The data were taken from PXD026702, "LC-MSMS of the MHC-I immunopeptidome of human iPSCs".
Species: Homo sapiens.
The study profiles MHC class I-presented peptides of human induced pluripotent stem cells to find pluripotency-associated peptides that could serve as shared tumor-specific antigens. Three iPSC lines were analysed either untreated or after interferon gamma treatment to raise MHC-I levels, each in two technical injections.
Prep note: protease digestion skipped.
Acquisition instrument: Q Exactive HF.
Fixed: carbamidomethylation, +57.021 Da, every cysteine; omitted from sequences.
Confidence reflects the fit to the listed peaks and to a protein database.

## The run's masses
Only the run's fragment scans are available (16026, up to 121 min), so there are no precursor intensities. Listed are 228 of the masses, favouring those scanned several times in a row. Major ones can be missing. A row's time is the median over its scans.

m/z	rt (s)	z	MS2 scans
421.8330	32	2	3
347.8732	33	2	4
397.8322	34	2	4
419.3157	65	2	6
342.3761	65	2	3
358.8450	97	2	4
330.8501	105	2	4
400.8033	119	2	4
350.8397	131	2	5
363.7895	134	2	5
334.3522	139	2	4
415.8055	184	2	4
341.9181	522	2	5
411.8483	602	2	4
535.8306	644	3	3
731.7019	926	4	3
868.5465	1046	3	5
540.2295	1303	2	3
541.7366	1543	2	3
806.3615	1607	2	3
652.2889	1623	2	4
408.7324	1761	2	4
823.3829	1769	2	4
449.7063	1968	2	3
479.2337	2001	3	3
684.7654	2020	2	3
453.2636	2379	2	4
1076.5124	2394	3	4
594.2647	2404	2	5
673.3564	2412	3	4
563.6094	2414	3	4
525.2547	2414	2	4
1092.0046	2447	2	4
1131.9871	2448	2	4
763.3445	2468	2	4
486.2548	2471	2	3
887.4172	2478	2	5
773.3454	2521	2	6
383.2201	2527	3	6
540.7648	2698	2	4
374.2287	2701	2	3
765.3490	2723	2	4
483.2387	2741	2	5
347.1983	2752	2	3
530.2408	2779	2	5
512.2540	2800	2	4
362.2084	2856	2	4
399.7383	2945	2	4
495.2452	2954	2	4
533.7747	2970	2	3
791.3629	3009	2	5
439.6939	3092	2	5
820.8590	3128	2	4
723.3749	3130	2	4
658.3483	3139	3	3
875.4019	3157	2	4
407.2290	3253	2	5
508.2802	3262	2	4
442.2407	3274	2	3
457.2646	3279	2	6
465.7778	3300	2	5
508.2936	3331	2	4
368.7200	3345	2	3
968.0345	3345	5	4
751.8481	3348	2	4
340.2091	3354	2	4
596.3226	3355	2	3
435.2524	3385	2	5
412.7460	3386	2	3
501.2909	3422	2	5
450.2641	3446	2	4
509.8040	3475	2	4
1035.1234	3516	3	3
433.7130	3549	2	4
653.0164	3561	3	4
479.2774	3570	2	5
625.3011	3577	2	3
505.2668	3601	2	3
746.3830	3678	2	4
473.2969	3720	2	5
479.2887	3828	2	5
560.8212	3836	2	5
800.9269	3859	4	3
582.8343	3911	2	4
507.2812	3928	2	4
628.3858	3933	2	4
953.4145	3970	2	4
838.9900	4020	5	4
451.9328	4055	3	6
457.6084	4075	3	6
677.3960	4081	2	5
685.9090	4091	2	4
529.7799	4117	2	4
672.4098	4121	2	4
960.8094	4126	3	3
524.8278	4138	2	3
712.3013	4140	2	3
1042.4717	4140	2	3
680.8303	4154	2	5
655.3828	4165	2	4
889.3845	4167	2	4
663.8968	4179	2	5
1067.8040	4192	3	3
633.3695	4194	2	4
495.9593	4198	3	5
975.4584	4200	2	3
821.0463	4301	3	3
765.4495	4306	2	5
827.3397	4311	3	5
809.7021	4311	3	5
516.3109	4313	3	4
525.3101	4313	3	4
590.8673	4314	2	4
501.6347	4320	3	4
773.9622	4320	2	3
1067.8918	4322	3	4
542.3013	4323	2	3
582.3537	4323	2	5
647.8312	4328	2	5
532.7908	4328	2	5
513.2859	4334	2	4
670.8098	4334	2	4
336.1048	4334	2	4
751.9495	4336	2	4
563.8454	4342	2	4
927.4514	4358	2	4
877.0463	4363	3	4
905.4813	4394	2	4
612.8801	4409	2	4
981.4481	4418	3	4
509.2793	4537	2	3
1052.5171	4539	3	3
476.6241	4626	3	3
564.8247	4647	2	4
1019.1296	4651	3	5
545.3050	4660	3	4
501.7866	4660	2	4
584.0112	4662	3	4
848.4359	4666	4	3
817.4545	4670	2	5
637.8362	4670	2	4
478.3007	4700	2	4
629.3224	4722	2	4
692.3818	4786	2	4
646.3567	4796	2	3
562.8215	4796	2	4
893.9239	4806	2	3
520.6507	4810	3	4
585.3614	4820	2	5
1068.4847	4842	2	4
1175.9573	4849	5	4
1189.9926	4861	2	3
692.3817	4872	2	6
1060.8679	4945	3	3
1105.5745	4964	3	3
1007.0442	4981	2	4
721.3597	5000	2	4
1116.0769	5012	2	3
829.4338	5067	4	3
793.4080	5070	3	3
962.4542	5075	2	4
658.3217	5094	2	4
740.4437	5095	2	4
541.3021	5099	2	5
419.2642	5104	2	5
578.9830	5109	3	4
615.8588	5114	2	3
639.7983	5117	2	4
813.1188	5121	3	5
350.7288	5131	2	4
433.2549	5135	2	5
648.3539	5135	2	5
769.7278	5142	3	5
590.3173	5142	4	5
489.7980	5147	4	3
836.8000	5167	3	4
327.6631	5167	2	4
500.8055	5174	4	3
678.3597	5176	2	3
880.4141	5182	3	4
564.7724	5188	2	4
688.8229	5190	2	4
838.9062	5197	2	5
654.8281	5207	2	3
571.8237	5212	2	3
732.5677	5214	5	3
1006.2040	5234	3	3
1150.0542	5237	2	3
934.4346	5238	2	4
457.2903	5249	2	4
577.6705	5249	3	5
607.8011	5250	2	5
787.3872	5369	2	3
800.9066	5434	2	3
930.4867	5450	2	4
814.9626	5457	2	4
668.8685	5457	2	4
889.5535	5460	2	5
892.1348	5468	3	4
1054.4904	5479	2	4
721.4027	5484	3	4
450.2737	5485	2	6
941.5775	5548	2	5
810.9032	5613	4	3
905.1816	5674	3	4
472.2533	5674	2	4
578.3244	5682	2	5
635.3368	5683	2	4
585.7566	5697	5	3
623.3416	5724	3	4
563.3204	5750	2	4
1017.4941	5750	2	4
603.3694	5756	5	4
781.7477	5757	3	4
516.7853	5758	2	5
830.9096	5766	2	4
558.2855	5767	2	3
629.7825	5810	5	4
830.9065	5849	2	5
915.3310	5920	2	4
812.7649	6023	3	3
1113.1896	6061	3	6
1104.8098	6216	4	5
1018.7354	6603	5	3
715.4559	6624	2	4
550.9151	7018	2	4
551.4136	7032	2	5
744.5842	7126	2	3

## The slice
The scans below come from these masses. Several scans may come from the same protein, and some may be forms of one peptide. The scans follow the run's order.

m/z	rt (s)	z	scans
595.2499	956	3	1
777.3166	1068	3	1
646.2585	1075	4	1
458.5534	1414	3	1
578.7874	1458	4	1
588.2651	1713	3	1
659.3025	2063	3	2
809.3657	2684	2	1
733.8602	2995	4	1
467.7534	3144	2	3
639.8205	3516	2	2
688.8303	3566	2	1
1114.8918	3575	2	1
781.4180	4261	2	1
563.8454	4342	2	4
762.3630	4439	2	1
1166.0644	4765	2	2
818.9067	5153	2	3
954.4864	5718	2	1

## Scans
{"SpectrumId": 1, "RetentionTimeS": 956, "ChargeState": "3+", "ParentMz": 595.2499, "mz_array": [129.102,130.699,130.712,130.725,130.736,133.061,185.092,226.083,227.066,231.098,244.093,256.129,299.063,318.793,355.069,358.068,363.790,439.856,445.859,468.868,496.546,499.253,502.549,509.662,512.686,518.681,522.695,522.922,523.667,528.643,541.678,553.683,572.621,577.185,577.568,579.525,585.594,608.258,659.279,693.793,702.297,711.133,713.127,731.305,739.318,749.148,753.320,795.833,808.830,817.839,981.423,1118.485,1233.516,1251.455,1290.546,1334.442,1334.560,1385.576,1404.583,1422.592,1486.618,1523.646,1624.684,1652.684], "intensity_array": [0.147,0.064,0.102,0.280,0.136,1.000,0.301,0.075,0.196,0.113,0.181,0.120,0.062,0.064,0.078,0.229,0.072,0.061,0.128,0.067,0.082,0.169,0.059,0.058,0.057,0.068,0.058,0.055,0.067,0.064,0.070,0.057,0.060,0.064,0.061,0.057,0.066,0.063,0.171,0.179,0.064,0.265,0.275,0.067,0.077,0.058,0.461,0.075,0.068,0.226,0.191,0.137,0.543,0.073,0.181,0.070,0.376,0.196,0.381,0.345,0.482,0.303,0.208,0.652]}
First choice: (ac)-AAAKDTHEDHDTSTEN
Confidence in the match: 0.99
Source protein: Ran-specific GTPase-activating protein (RANBP1, P43487)
Marked peaks:
ion	m/z
y1	133.061
y15-H2O	1652.684
b11	1233.516
b14-NH3²⁺	753.320
b13-NH3	1404.583
b12	1334.560
b2	185.092
b15-NH3²⁺	817.839
b9	981.423
y2-H2O	244.093
b12-NH3²⁺	659.279
b5	499.253
b10	1118.485
b3	256.129
int. TE	231.098
b13-H2O²⁺	702.297
b11-H2O²⁺	608.258

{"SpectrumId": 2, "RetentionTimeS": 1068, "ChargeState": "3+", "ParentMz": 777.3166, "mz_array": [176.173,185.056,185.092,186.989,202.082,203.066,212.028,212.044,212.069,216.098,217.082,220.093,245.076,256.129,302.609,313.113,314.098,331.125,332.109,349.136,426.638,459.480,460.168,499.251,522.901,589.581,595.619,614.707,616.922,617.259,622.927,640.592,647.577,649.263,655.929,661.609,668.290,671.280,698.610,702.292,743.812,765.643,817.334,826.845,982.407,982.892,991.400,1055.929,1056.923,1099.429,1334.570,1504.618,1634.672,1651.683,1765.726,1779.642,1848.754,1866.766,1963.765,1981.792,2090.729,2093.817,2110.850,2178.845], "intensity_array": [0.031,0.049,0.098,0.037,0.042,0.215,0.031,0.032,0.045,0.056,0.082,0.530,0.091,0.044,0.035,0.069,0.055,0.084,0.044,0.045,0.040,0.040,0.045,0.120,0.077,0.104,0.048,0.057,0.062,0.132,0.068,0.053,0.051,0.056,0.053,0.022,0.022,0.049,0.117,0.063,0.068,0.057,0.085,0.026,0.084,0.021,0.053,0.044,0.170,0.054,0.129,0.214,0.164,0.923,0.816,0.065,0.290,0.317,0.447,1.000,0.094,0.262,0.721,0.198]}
Against scan 1, this peptide measures about 546.20 Da heavier. Recurring here: scan 1's b2, b3, b5 and b12.
First choice: (ac)-AAAKDTHEDHDTSTENTDESN
Confidence in the match: 0.99
Source protein: Ran-specific GTPase-activating protein (RANBP1, P43487)
Marked peaks:
ion	m/z
b18	1981.792
b15	1651.683
b16	1765.726
b19	2110.850
y2	220.093
b18-H2O	1963.765
b17	1866.766
b17-H2O	1848.754
b19-NH3	2093.817
y2-NH3	203.066
b14-H2O	1504.618
b15-NH3	1634.672
b11²⁺	617.259
b12	1334.570
b5	499.251
b2	185.092
int. ED	245.076
b15-H2O²⁺	817.334
b18-H2O²⁺	982.407
y3-H2O	331.125
int. DT	217.082
b13-H2O²⁺	702.292
int. NT	216.098
b20²⁺	1099.429
b18²⁺	991.400
int. ENTD	460.168
y3	349.136
b19²⁺	1055.929
y3-NH3	332.109
b3	256.129
y2-H2O	202.082
b18-NH3²⁺	982.892

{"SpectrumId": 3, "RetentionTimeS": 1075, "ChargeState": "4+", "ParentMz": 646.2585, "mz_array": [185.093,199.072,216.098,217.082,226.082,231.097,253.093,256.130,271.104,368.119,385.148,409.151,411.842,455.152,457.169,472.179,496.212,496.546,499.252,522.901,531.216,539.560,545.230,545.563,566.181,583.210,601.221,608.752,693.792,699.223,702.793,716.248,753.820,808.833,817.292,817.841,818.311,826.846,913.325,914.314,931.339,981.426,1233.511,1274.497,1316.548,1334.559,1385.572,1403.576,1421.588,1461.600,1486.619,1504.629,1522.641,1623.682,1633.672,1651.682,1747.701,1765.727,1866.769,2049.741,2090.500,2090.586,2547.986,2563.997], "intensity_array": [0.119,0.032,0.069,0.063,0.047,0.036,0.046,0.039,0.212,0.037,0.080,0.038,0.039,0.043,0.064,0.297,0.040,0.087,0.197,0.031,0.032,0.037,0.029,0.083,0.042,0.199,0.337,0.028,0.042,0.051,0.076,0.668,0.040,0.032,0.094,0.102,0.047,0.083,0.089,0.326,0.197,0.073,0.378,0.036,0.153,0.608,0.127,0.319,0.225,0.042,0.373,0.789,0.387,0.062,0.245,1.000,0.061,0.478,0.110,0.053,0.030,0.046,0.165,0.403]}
Against scan 2, this peptide measures about 252.08 Da heavier. Shared peaks include that scan's b2, b3, b5, b12, b15, b16 and b17. Moved by the same mass: scan 2's y2 to 472.179 (y4 here), y3 to 601.221 (y5 here).
First choice: (ac)-AAAKDTHEDHDTSTENTDESNHD
Confidence in the match: 0.99
Source protein: Ran-specific GTPase-activating protein (RANBP1, P43487)
Marked peaks:
ion	m/z
b15	1651.682
b14-H2O	1504.629
y6	716.248
b12	1334.559
b16	1765.727
b14	1522.641
b11	1233.511
y5	601.221
y8-NH3	914.314
b13-H2O	1403.576
y4	472.179
b15-H2O	1633.672
b13	1421.588
y2	271.104
y5-H2O	583.210
b5	499.252
y8	931.339
b12-H2O	1316.548
b2	185.093
b17	1866.769
y7	817.292
y8-H2O	913.325
y3	385.148
b13-NH3²⁺	702.793
b9	981.426
int. NT	216.098
y8-H2O²⁺	457.169
int. DT	217.082
a15	1623.682
b16-H2O	1747.701
y6-NH3	699.223
y2-H2O	253.093
y4-NH3	455.152
b3	256.130
b11³⁺	411.842
y7²⁺	409.151
y3-NH3	368.119
int. TE	231.097
int. DT-H2O	199.072
b11-NH3²⁺	608.752

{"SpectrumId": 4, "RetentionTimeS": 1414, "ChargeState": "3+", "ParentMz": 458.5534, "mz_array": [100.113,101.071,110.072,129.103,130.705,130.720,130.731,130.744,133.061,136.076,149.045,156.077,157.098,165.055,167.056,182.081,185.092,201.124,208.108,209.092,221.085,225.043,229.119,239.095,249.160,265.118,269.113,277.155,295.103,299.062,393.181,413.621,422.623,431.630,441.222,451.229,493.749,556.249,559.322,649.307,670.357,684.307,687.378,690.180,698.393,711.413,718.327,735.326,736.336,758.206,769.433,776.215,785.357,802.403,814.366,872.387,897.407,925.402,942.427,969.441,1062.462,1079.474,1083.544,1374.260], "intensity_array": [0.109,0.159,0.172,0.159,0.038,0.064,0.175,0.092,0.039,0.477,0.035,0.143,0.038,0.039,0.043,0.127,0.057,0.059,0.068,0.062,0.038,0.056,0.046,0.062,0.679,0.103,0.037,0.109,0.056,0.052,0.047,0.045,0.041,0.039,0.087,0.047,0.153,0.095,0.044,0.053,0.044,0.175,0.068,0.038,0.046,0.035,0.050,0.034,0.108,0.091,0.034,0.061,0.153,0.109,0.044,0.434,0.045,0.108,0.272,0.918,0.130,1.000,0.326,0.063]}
First choice: YIQPSTQDREH
Confidence in the match: 0.99
Source protein: RNA-binding protein 6 (RBM6, P78332)
Marked peaks:
ion	m/z
y8	969.441
a2	249.160
Imm-Y	136.076
y7	872.387
y5	684.307
Imm-H	110.072
Imm-Q	101.071
y6	785.357
y1	156.077
b2	277.155
y4	556.249
y3	441.222
int. PS	185.092
y6²⁺	393.181
int. PS-CO	157.098

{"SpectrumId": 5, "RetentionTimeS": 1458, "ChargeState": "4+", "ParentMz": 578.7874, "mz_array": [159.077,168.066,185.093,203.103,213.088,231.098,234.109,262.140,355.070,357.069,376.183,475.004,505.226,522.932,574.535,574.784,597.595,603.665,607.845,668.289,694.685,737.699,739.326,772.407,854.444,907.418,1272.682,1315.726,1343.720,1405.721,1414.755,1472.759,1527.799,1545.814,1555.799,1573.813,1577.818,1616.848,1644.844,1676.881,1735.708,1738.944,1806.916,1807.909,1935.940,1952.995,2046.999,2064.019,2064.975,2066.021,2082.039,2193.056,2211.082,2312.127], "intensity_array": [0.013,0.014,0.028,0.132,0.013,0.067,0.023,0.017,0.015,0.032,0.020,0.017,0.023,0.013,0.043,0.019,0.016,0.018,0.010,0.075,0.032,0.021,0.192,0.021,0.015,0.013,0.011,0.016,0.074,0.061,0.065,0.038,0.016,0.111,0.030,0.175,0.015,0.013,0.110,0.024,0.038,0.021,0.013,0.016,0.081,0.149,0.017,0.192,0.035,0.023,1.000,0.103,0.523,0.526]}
First choice: TEEFERSKRKNPAAYENDK
Confidence in the match: 0.99
Source protein: Cytochrome b-c1 complex subunit 8 (UQCRQ, O14949)
Marked peaks:
ion	m/z
y17	2082.039
precursor	2312.127
y18	2211.082
y6	739.326
y17-H2O	2064.019
b13	1573.813
y16	1952.995
a2	203.103
a13	1545.814
b14	1644.844
y18-H2O	2193.056
y5	668.289
b2	231.098
b11	1405.721
precursor-NH3⁴⁺	574.535
y17³⁺	694.685
b13-H2O	1555.799
y14	1676.881
y4	505.226
y18³⁺	737.699
y3	376.183
precursor-NH3⁴⁺ M+1	574.784
y2	262.140
b15	1807.909
a14	1616.848
y8	907.418
b2-H2O	213.088

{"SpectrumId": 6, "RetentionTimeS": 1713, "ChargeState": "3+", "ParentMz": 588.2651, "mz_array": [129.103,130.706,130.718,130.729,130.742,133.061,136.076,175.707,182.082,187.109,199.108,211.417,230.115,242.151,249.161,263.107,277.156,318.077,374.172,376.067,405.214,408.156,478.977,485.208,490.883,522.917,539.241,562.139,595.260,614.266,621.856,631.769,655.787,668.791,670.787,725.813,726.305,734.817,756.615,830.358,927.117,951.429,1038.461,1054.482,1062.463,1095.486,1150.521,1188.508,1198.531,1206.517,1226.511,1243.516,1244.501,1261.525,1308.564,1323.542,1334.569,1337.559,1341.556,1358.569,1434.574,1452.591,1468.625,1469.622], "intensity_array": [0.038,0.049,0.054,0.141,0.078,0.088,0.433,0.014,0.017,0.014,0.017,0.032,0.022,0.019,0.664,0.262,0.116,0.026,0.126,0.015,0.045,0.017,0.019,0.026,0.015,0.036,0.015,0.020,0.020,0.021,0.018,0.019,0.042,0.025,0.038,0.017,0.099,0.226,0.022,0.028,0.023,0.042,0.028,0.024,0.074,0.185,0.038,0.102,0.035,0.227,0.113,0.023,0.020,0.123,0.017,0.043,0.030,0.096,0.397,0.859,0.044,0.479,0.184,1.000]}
Relative to scan 4, this peptide measures about 389.14 Da heavier. The peaks in common include scan 4's b2. Moved by the same mass: that scan's y3 to 830.358 (y7 here), y7 to 1261.525 (y11 here), y8 to 1358.569 (y12 here).
First choice: YIQPSTQDREHSGMN
Confidence in the match: 0.90
Source protein: RNA-binding protein 6 (RBM6, P78332)
Marked peaks:
ion	m/z
y13-NH3	1469.622
y12	1358.569
a2	249.161
Imm-Y	136.076
y12-NH3	1341.556
y13-H2O²⁺	734.817
y13-H2O	1468.625
y11	1261.525
b2	277.156
y1	133.061
b3	405.214
y12-H2O²⁺	670.787
y7	830.358
y11-H2O	1243.516
int. TQ	230.115
y11-NH3	1244.501
int. IQ	242.151
y4	408.156

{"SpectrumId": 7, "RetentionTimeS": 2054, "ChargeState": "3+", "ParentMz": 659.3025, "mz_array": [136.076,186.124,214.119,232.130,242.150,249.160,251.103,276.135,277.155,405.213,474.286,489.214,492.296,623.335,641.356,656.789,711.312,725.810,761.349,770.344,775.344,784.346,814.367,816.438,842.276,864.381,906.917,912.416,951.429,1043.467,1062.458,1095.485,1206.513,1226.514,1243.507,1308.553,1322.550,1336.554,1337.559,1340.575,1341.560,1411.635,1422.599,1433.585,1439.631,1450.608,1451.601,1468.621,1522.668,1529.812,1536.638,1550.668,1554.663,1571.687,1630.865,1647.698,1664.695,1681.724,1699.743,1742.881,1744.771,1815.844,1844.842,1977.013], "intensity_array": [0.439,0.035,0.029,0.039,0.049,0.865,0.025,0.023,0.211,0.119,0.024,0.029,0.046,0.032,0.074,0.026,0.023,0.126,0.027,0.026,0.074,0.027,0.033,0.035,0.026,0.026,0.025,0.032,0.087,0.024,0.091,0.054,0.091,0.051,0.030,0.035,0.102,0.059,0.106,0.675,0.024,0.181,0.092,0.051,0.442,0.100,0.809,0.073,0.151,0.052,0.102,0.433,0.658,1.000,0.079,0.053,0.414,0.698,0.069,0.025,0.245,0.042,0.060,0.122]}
Against scan 6, this peptide measures about 213.11 Da heavier. Recurring here: that scan's b2 and b3. Shifted by that mass: that scan's y7 to 1043.467 (y9 here), y12 to 1571.687 (y14 here).
First choice: YIQPSTQDREHSGMNVN
Confidence in the match: 0.90
Source protein: RNA-binding protein 6 (RBM6, P78332)
Marked peaks:
ion	m/z
y14	1571.687
a2	249.160
y15-H2O	1681.724
y14-NH3	1554.663
Imm-Y	136.076
b15	1744.771
b2	277.155
b3	405.213
y15	1699.743
int. IQ	242.150
y2	232.130
y2-H2O	214.119
b15-NH3²⁺	864.381
y16²⁺	906.917
y9	1043.467

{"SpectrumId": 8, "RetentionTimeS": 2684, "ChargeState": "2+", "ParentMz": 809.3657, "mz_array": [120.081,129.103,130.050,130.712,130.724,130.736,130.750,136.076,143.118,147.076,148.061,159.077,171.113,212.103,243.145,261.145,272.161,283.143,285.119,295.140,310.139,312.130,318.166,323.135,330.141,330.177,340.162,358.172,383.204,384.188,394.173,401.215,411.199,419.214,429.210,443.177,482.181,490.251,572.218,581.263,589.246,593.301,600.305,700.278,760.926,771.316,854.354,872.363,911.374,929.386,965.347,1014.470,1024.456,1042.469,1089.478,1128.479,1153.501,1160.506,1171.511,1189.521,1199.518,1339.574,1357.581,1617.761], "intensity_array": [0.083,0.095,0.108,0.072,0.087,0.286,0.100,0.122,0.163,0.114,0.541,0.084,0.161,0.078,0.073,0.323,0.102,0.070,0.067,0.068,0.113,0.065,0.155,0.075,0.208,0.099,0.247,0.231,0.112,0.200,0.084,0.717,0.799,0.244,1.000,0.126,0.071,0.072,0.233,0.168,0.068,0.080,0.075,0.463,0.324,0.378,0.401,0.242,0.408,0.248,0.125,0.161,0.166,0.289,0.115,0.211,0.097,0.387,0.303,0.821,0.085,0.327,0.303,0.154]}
First choice: ASGGGVPTDEEQATGLE
Confidence in the match: 0.99
Source protein: Cytochrome c oxidase subunit 5B, mitochondrial (COX5B, P10606)
Marked peaks:
ion	m/z
b6	429.210
y11	1189.521
b6-H2O	411.199
a6	401.215
y1	148.061
int. PTDEEQ	700.278
b15-H2O	1339.574
y2	261.145
b15	1357.581
y11-H2O	1171.511
y4	419.214
int. PTDEE	572.218
int. QATG	358.172
b12	1128.479
b5	330.141
int. GL-CO	143.118
int. GL	171.113
y3	318.166
int. PTDE	443.177
y1-H2O	130.050
int. TGL	272.161
b13	1199.518
b2	159.077
y6-H2O	600.305
y5	490.251
b5-H2O	312.130

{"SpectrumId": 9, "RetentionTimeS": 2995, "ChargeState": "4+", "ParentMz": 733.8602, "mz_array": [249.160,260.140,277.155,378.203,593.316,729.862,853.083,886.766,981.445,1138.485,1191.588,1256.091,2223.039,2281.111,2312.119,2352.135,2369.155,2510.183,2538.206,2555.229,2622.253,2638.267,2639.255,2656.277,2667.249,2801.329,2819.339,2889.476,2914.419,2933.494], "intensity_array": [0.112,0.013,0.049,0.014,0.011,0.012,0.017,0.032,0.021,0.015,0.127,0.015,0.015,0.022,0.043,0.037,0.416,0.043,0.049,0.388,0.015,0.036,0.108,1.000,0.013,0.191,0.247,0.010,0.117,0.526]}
First choice: IYTWGTEEFERSKRKNPAAYENDK
Confidence in the match: 0.90
Source protein: Cytochrome b-c1 complex subunit 8 (UQCRQ, O14949)
Marked peaks:
ion	m/z
y22	2656.277
y20	2369.155
y21	2555.229
y23	2819.339
y23-H2O	2801.329
a2	249.160
y22-NH3	2639.255
b2	277.155
y21-NH3	2538.206
y19	2312.119
y20-NH3	2352.135
y22-H2O	2638.267
b21³⁺	853.083
b3	378.203

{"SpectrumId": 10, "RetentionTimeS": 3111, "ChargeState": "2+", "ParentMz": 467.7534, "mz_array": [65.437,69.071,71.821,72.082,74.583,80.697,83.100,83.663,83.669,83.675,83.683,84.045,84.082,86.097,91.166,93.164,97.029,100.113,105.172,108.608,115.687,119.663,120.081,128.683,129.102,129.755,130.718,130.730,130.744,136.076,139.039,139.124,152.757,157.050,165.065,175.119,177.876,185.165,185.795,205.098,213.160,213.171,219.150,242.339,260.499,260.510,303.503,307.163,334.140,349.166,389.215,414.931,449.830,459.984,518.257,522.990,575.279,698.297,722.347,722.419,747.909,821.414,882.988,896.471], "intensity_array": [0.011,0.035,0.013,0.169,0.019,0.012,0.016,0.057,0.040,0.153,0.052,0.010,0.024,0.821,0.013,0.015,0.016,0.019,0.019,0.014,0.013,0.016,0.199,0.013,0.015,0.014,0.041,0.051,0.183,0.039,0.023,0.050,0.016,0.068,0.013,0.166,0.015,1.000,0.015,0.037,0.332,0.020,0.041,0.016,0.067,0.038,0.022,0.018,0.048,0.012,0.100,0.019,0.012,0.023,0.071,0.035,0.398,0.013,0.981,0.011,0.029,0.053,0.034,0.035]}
First choice: IVFGEVDR
Confidence in the match: 0.99
Source protein: NADH dehydrogenase [ubiquinone] iron-sulfur protein 2, mitochondrial (NDUFS2, O75306)
Marked peaks:
ion	m/z
a2	185.165
y6	722.347
Imm-L/I	86.097
y5	575.279
b2	213.160
Imm-F	120.081
Imm-V	72.082
y1	175.119
y3	389.215
y4	518.257
y7	821.414
int. FGE	334.140
int. FG	205.098
Imm-E-H2O	84.045

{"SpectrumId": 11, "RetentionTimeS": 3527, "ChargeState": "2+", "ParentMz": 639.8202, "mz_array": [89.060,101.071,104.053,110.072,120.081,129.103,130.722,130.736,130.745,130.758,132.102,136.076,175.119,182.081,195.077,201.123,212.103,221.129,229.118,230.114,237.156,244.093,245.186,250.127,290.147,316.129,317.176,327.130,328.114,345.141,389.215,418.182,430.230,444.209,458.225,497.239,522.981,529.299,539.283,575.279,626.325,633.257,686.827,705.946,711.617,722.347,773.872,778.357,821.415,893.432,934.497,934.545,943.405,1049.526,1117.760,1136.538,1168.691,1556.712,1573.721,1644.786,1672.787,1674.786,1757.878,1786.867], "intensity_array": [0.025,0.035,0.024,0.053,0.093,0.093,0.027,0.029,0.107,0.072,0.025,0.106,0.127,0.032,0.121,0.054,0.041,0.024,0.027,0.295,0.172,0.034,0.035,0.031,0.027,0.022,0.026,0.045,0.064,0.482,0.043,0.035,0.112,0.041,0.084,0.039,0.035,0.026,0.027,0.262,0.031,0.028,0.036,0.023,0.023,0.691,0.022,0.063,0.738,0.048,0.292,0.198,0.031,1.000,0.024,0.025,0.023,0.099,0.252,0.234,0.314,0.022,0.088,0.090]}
Compared with scan 10, this peptide measures about 344.13 Da heavier. The peaks in common include that scan's y1, y3, y5, y6 and y7.
First choice: TQDIVFGEVDR
Confidence in the match: 0.99
Source protein: NADH dehydrogenase [ubiquinone] iron-sulfur protein 2, mitochondrial (NDUFS2, O75306)
Marked peaks:
ion	m/z
y9	1049.526
y7	821.415
y6	722.347
b3	345.141
b2	230.114
y8	934.497
y5	575.279
y1	175.119
a4	430.230
Imm-F	120.081
b4	458.225
b3-NH3	328.114
int. DI-CO	201.123
b3-H2O	327.130
y3	389.215
b2-H2O	212.103
Imm-Q	101.071
int. QD	244.093
int. DI	229.118
y2	290.147
b5-H2O	539.283

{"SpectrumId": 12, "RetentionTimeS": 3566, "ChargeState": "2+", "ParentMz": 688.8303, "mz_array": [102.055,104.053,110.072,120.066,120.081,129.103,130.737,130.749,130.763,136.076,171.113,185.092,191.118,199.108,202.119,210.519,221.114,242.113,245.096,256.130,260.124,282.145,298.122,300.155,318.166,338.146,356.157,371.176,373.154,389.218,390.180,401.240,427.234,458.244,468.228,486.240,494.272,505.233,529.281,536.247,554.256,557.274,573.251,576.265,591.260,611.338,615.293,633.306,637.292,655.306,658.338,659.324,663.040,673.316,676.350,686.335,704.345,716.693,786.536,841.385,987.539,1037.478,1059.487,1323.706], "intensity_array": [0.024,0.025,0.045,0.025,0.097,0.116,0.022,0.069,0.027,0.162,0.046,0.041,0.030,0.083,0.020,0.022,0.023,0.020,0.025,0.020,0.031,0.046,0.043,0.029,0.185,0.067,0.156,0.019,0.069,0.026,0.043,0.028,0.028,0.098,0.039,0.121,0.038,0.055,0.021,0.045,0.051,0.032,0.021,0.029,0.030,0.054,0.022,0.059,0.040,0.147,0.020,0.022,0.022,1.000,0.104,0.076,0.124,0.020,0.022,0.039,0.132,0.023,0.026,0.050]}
First choice: FAPSMGLPGGGSPTT
Confidence in the match: 0.90
Source protein: mRNA decay activator protein ZFP36L1 (ZFP36L1, Q07352)
Marked peaks:
ion	m/z
y8	673.316
y3	318.166
int. PGGGS	356.157
y8-H2O	655.306
b7	704.345
int. PSMGL	486.240
a7	676.350
Imm-F	120.081
int. PT	199.108
b7-H2O	686.335
int. PSMG	373.154
int. GL	171.113
int. PS	185.092
b6	591.260
a2	191.118
y3-H2O	300.155
y7	576.265
b12	1059.487
y1	120.066
Imm-M	104.053
y1-H2O	102.055
y2	221.114
b6-H2O	573.251
int. GSP	242.113
int. APS	256.130

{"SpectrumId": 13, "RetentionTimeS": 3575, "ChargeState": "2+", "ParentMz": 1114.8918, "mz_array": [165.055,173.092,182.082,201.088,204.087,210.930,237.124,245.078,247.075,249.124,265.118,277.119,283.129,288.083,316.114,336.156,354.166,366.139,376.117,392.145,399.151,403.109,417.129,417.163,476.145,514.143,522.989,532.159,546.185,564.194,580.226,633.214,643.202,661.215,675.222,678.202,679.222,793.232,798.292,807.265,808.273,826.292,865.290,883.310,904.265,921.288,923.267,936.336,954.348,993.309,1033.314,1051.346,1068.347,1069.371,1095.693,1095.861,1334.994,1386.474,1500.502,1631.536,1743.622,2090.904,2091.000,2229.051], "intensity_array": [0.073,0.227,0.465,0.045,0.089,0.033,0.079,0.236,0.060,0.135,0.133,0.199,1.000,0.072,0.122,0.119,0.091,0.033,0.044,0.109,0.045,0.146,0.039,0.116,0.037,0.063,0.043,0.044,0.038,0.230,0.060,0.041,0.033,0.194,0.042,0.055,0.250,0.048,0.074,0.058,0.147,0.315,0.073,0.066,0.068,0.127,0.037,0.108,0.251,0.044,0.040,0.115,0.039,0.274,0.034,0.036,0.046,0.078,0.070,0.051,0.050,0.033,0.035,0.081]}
First choice: FEDGDDFGADSDDNMDEATY
Confidence in the match: 0.99
Source protein: DNA-directed RNA polymerase III subunit RPC7 (POLR3G, O15318)
Marked peaks:
ion	m/z
y2	283.129
y1	182.082
b7	826.292
b10	1069.371
b9	954.348
b6	679.222
int. ED	245.078
b5	564.194
int. AT	173.092
b2	277.119
b6-H2O	661.215
b7-H2O	808.273
int. DGDD	403.109
a2	249.124
y2-H2O	265.118
int. DEA	316.114
y3-H2O	336.156
int. DEAT	417.163
b3	392.145
b9-H2O	936.336
y3	354.166
b13	1386.474
a7	798.292
int. DGD	288.083
b14	1500.502
b8	883.310
y5-H2O	580.226
int. MD	247.075
b15	1631.536
int. EA	201.088
int. MDE	376.117
int. EDGD	417.129
b5-H2O	546.185
int. DDNM	476.145

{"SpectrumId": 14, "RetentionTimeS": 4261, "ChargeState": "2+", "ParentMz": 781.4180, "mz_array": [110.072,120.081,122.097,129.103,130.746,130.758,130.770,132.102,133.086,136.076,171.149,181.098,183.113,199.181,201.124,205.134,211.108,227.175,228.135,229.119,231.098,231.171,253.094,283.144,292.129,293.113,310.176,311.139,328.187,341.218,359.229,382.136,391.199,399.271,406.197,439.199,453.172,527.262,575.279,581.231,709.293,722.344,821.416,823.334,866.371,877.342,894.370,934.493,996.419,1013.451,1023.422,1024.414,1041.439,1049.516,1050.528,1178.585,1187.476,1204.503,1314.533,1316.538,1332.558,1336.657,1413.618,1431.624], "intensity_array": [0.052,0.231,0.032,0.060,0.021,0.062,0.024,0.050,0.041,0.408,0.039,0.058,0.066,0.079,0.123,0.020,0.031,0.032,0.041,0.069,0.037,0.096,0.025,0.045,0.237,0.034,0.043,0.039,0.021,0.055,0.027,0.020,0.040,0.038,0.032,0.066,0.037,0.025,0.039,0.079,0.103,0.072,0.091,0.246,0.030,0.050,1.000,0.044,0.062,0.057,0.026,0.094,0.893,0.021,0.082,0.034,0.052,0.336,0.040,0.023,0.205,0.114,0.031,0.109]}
Relative to scan 11, the neutral mass is about 283.20 Da heavier. Shared peaks include scan 11's y5, y6, y7, y8 and y9.
First choice: IIGTQDIVFGEVDR
Confidence in the match: 0.60
Alternatives: none of these (prob. 0.40)
Source protein: NADH dehydrogenase [ubiquinone] iron-sulfur protein 2, mitochondrial (NDUFS2, O75306), if the peptide is right
Marked peaks:
ion	m/z
Imm-F	120.081
y7	821.416
a2	199.181
y6	722.344
y8	934.493
y5	575.279
b2	227.175
y9	1049.516
Another precursor seems to contribute: HDEAQQNAFYQVL (2+), giving y1 132.102, y2 231.171, b2 253.094, y3 359.229, b3 382.136, b4 453.172, b5 581.231, b6 709.293, b7 823.334, b8 894.370, b9 1041.439, b10 1204.503, b11 1332.558, b12 1431.624

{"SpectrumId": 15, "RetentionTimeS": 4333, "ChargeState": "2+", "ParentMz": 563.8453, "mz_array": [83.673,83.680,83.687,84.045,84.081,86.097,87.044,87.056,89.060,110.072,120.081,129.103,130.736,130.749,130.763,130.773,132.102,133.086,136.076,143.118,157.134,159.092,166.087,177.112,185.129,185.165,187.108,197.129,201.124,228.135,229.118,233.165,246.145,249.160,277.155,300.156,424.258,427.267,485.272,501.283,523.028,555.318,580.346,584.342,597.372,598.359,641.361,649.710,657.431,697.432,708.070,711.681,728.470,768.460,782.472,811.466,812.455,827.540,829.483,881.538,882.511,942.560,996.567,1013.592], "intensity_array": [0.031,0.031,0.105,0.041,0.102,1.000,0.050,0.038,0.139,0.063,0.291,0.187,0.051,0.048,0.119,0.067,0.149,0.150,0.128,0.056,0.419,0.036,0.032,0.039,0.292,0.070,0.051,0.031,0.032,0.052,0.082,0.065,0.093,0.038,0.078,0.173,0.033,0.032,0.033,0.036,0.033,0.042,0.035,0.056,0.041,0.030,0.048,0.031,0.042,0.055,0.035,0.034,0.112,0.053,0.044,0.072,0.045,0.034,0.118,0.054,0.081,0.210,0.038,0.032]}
First choice: IALNEKLVNL
Confidence in the match: 0.99
Source protein: Eukaryotic translation initiation factor 3 subunit F (EIF3F, O00303)
Marked peaks:
ion	m/z
Imm-L/I	86.097
a2	157.134
b2	185.129
y8	942.560
y1	132.102
y7	829.483
Imm-K-NH3	84.081
y2	246.145
y2-NH3	229.118
y7-H2O	811.466
y6-H2O	697.432
b8	881.538
y2-H2O	228.135
y7-NH3	812.455
b7	782.472
Imm-E-H2O	84.045
y9-NH3	996.567
Imm-N	87.056
int. LNEK	485.272
y9	1013.592

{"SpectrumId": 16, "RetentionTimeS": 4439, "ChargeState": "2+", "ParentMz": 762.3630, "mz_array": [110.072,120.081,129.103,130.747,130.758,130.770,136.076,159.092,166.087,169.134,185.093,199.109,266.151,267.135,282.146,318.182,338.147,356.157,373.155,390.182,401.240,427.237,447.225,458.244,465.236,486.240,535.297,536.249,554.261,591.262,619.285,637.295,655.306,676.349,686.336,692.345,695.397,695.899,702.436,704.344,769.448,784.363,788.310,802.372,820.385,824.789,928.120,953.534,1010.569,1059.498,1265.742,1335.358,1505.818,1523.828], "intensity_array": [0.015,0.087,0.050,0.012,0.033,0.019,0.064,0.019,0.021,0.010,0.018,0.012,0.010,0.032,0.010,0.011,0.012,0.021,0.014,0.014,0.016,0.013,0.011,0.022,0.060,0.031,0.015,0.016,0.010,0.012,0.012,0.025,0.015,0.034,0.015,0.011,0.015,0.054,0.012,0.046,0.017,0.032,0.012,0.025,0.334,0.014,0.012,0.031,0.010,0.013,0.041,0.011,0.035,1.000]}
Relative to scan 12, this peptide measures about 147.07 Da heavier. Shared peaks include scan 12's b6, b7 and b12. Moved by the same mass: that scan's y1 to 267.135 (y2 here), y3 to 465.236 (y4 here), y8 to 820.385 (y9 here).
First choice: FAPSMGLPGGGSPTTF
Confidence in the match: 0.90
Source protein: mRNA decay activator protein ZFP36L1 (ZFP36L1, Q07352)
Marked peaks:
ion	m/z
y9	820.385
Imm-F	120.081
y4	465.236
b7	704.344
a7	676.349
y2	267.135
int. PSMGL	486.240
y9-H2O	802.372
int. PGGGS	356.157
y1	166.087
b7-H2O	686.336
int. PSMG	373.155
b12	1059.498
b6	591.262
y4-H2O	447.225

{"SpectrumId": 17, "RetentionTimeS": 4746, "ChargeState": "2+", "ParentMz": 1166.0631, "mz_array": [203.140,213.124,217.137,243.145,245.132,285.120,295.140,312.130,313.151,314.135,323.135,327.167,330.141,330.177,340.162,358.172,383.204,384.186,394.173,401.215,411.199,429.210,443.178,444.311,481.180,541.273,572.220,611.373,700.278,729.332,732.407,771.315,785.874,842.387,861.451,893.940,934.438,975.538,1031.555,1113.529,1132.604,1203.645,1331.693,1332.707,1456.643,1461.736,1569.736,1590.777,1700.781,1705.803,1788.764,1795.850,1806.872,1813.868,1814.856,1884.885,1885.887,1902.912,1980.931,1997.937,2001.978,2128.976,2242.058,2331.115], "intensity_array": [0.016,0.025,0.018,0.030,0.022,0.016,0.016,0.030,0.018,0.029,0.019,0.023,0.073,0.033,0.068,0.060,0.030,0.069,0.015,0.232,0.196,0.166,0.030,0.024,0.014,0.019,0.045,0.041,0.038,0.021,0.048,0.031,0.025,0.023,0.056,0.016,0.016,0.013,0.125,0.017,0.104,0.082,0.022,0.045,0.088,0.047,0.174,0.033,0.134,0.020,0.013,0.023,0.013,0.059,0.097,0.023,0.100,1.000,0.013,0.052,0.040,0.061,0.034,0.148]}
Against scan 8, the neutral mass is about 713.39 Da heavier. Recurring here: that scan's b5 and b6. Shifted by that mass: that scan's y1 to 861.451 (y7 here), y3 to 1031.555 (y9 here), y4 to 1132.604 (y10 here), y5 to 1203.645 (y11 here), y11 to 1902.912 (y17 here).
First choice: ASGGGVPTDEEQATGLEREIMLA
Confidence in the match: 0.99
Source protein: Cytochrome c oxidase subunit 5B, mitochondrial (COX5B, P10606)
Marked peaks:
ion	m/z
y17	1902.912
a6	401.215
b6-H2O	411.199
b6	429.210
precursor	2331.115
y9	1031.555
y10	1132.604
y17-NH3	1885.887
y11	1203.645
b5	330.141
b21	2128.976
int. QATG	358.172
y7	861.451
b20	1997.937
y6	732.407
int. PTDEE	572.220
y18	2001.978
int. PTDEEQ	700.278
b22	2242.058
int. PTDE	443.178
b5-H2O	312.130
int. PTD	314.135
int. IM	245.132
y12	1331.693
int. IM-CO	217.137
y2	203.140
b20-NH3	1980.931

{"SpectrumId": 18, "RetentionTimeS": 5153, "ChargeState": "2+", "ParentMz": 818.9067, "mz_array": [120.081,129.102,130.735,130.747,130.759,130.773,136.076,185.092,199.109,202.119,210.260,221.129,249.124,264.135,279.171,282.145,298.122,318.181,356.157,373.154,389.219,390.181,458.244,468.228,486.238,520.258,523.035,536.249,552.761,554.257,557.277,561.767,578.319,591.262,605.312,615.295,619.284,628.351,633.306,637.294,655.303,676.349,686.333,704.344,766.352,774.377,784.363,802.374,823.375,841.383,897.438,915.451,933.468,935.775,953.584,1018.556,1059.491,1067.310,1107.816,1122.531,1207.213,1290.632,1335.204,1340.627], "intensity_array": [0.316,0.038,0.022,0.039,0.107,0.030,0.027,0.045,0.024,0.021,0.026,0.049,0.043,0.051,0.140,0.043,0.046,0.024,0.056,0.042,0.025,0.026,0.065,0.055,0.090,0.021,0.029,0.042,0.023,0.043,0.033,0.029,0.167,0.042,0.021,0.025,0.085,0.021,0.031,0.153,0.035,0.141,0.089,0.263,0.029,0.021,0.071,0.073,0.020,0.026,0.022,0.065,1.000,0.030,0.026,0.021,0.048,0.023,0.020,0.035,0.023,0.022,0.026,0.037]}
Against scan 16, this peptide measures about 113.09 Da heavier. The peaks in common include that scan's b6, b7 and b12. Shifted by that mass: that scan's y1 to 279.171 (y2 here), y4 to 578.319 (y5 here), y9 to 933.468 (y10 here).
First choice: FAPSMGLPGGGSPTTFL
Confidence in the match: 0.90
Source protein: mRNA decay activator protein ZFP36L1 (ZFP36L1, Q07352)
Marked peaks:
ion	m/z
y10	933.468
Imm-F	120.081
b7	704.344
y5	578.319
a7	676.349
y2	279.171
int. PSMGL	486.238
b7-H2O	686.333
int. PGGGS	356.157
int. TF-CO	221.129
b12	1059.491
int. PS	185.092
int. TF	249.124
int. PSMG	373.154
b6	591.262
b15-H2O	1340.627
int. PT	199.109

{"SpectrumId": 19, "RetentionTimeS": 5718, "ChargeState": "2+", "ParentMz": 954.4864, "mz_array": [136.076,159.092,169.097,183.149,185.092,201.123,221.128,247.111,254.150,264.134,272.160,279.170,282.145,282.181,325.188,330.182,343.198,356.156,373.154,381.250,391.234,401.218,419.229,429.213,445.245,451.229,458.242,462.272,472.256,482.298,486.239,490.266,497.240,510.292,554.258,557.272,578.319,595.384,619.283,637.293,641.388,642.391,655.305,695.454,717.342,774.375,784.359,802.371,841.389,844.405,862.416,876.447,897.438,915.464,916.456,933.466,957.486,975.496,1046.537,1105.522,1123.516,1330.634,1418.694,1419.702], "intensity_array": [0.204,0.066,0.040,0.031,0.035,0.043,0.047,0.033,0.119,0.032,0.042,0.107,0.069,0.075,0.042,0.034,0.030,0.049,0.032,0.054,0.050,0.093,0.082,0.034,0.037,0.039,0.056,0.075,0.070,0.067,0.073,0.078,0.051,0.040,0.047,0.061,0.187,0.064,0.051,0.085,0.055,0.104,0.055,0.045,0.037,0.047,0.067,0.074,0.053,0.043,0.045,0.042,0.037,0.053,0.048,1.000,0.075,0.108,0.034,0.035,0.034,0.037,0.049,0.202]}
Compared with scan 18, this peptide measures about 271.16 Da heavier. Recurring here: that scan's y2, y5 and y10. Moved by the same mass: that scan's b6 to 862.416 (b9 here), b7 to 975.496 (b10 here), b12 to 1330.634 (b15 here).
First choice: ASLFAPSMGLPGGGSPTTFL
Confidence in the match: 0.90
Source protein: mRNA decay activator protein ZFP36L1 (ZFP36L1, Q07352)
Marked peaks:
ion	m/z
y10	933.466
y5	578.319
b3-H2O	254.150
b10	975.496
y2	279.170
b4-H2O	401.218
b4	419.229
b5	490.266
b10-H2O	957.486
a5	462.272
int. PSMGL	486.239
b5-H2O	472.256
y10-H2O	915.464
a4	391.234
y15	1418.694
int. PGGGS	356.156
b9	862.416
int. SL	201.123
b9-H2O	844.405
int. GLPG	325.188
b3	272.160
int. AP	169.097
b15	1330.634
int. PS	185.092
int. PSMG	373.154

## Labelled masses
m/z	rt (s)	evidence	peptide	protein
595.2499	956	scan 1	(ac)-AAAKDTHEDHDTSTEN	RANBP1
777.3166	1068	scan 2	(ac)-AAAKDTHEDHDTSTENTDESN	RANBP1
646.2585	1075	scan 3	(ac)-AAAKDTHEDHDTSTENTDESNHD	RANBP1
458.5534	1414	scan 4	YIQPSTQDREH	RBM6
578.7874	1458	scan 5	TEEFERSKRKNPAAYENDK	UQCRQ
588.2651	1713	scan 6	YIQPSTQDREHSGMN	RBM6
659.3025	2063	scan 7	YIQPSTQDREHSGMNVN	RBM6
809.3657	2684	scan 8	ASGGGVPTDEEQATGLE	COX5B
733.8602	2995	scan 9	IYTWGTEEFERSKRKNPAAYENDK	UQCRQ
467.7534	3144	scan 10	IVFGEVDR	NDUFS2
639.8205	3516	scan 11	TQDIVFGEVDR	NDUFS2
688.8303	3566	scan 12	FAPSMGLPGGGSPTT	ZFP36L1
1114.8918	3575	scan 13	FEDGDDFGADSDDNMDEATY	POLR3G
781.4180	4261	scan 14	IIGTQDIVFGEVDR (uncertain)	NDUFS2, if the peptide is right
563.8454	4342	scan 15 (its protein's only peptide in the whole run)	IALNEKLVNL	EIF3F (rests on one peptide)
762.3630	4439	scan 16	FAPSMGLPGGGSPTTF	ZFP36L1
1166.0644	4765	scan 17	ASGGGVPTDEEQATGLEREIMLA	COX5B
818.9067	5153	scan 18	FAPSMGLPGGGSPTTFL	ZFP36L1
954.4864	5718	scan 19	ASLFAPSMGLPGGGSPTTFL	ZFP36L1

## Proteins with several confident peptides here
- Scans 1, 2 and 3: 3 peptides of Ran-specific GTPase-activating protein (RANBP1, P43487). These scans cover residues 2-24 of its 201 residues.
- Scans 4, 6 and 7: 3 peptides of RNA-binding protein 6 (RBM6, P78332). These scans cover residues 295-311 of its 1123 residues.
- Scans 5 and 9: 2 peptides of Cytochrome b-c1 complex subunit 8 (UQCRQ, O14949). These scans cover residues 59-82 of its 82 residues.
- Scans 8 and 17: 2 peptides of Cytochrome c oxidase subunit 5B, mitochondrial (COX5B, P10606). These scans cover residues 32-54 of its 129 residues.
- Scans 10 and 11: 2 peptides of NADH dehydrogenase [ubiquinone] iron-sulfur protein 2, mitochondrial (NDUFS2, O75306). These scans cover residues 453-463 of its 463 residues. Scan 14 may belong here too.
- Scans 12, 16, 18 and 19: 4 peptides of mRNA decay activator protein ZFP36L1 (ZFP36L1, Q07352). These scans cover residues 259-278 of its 338 residues.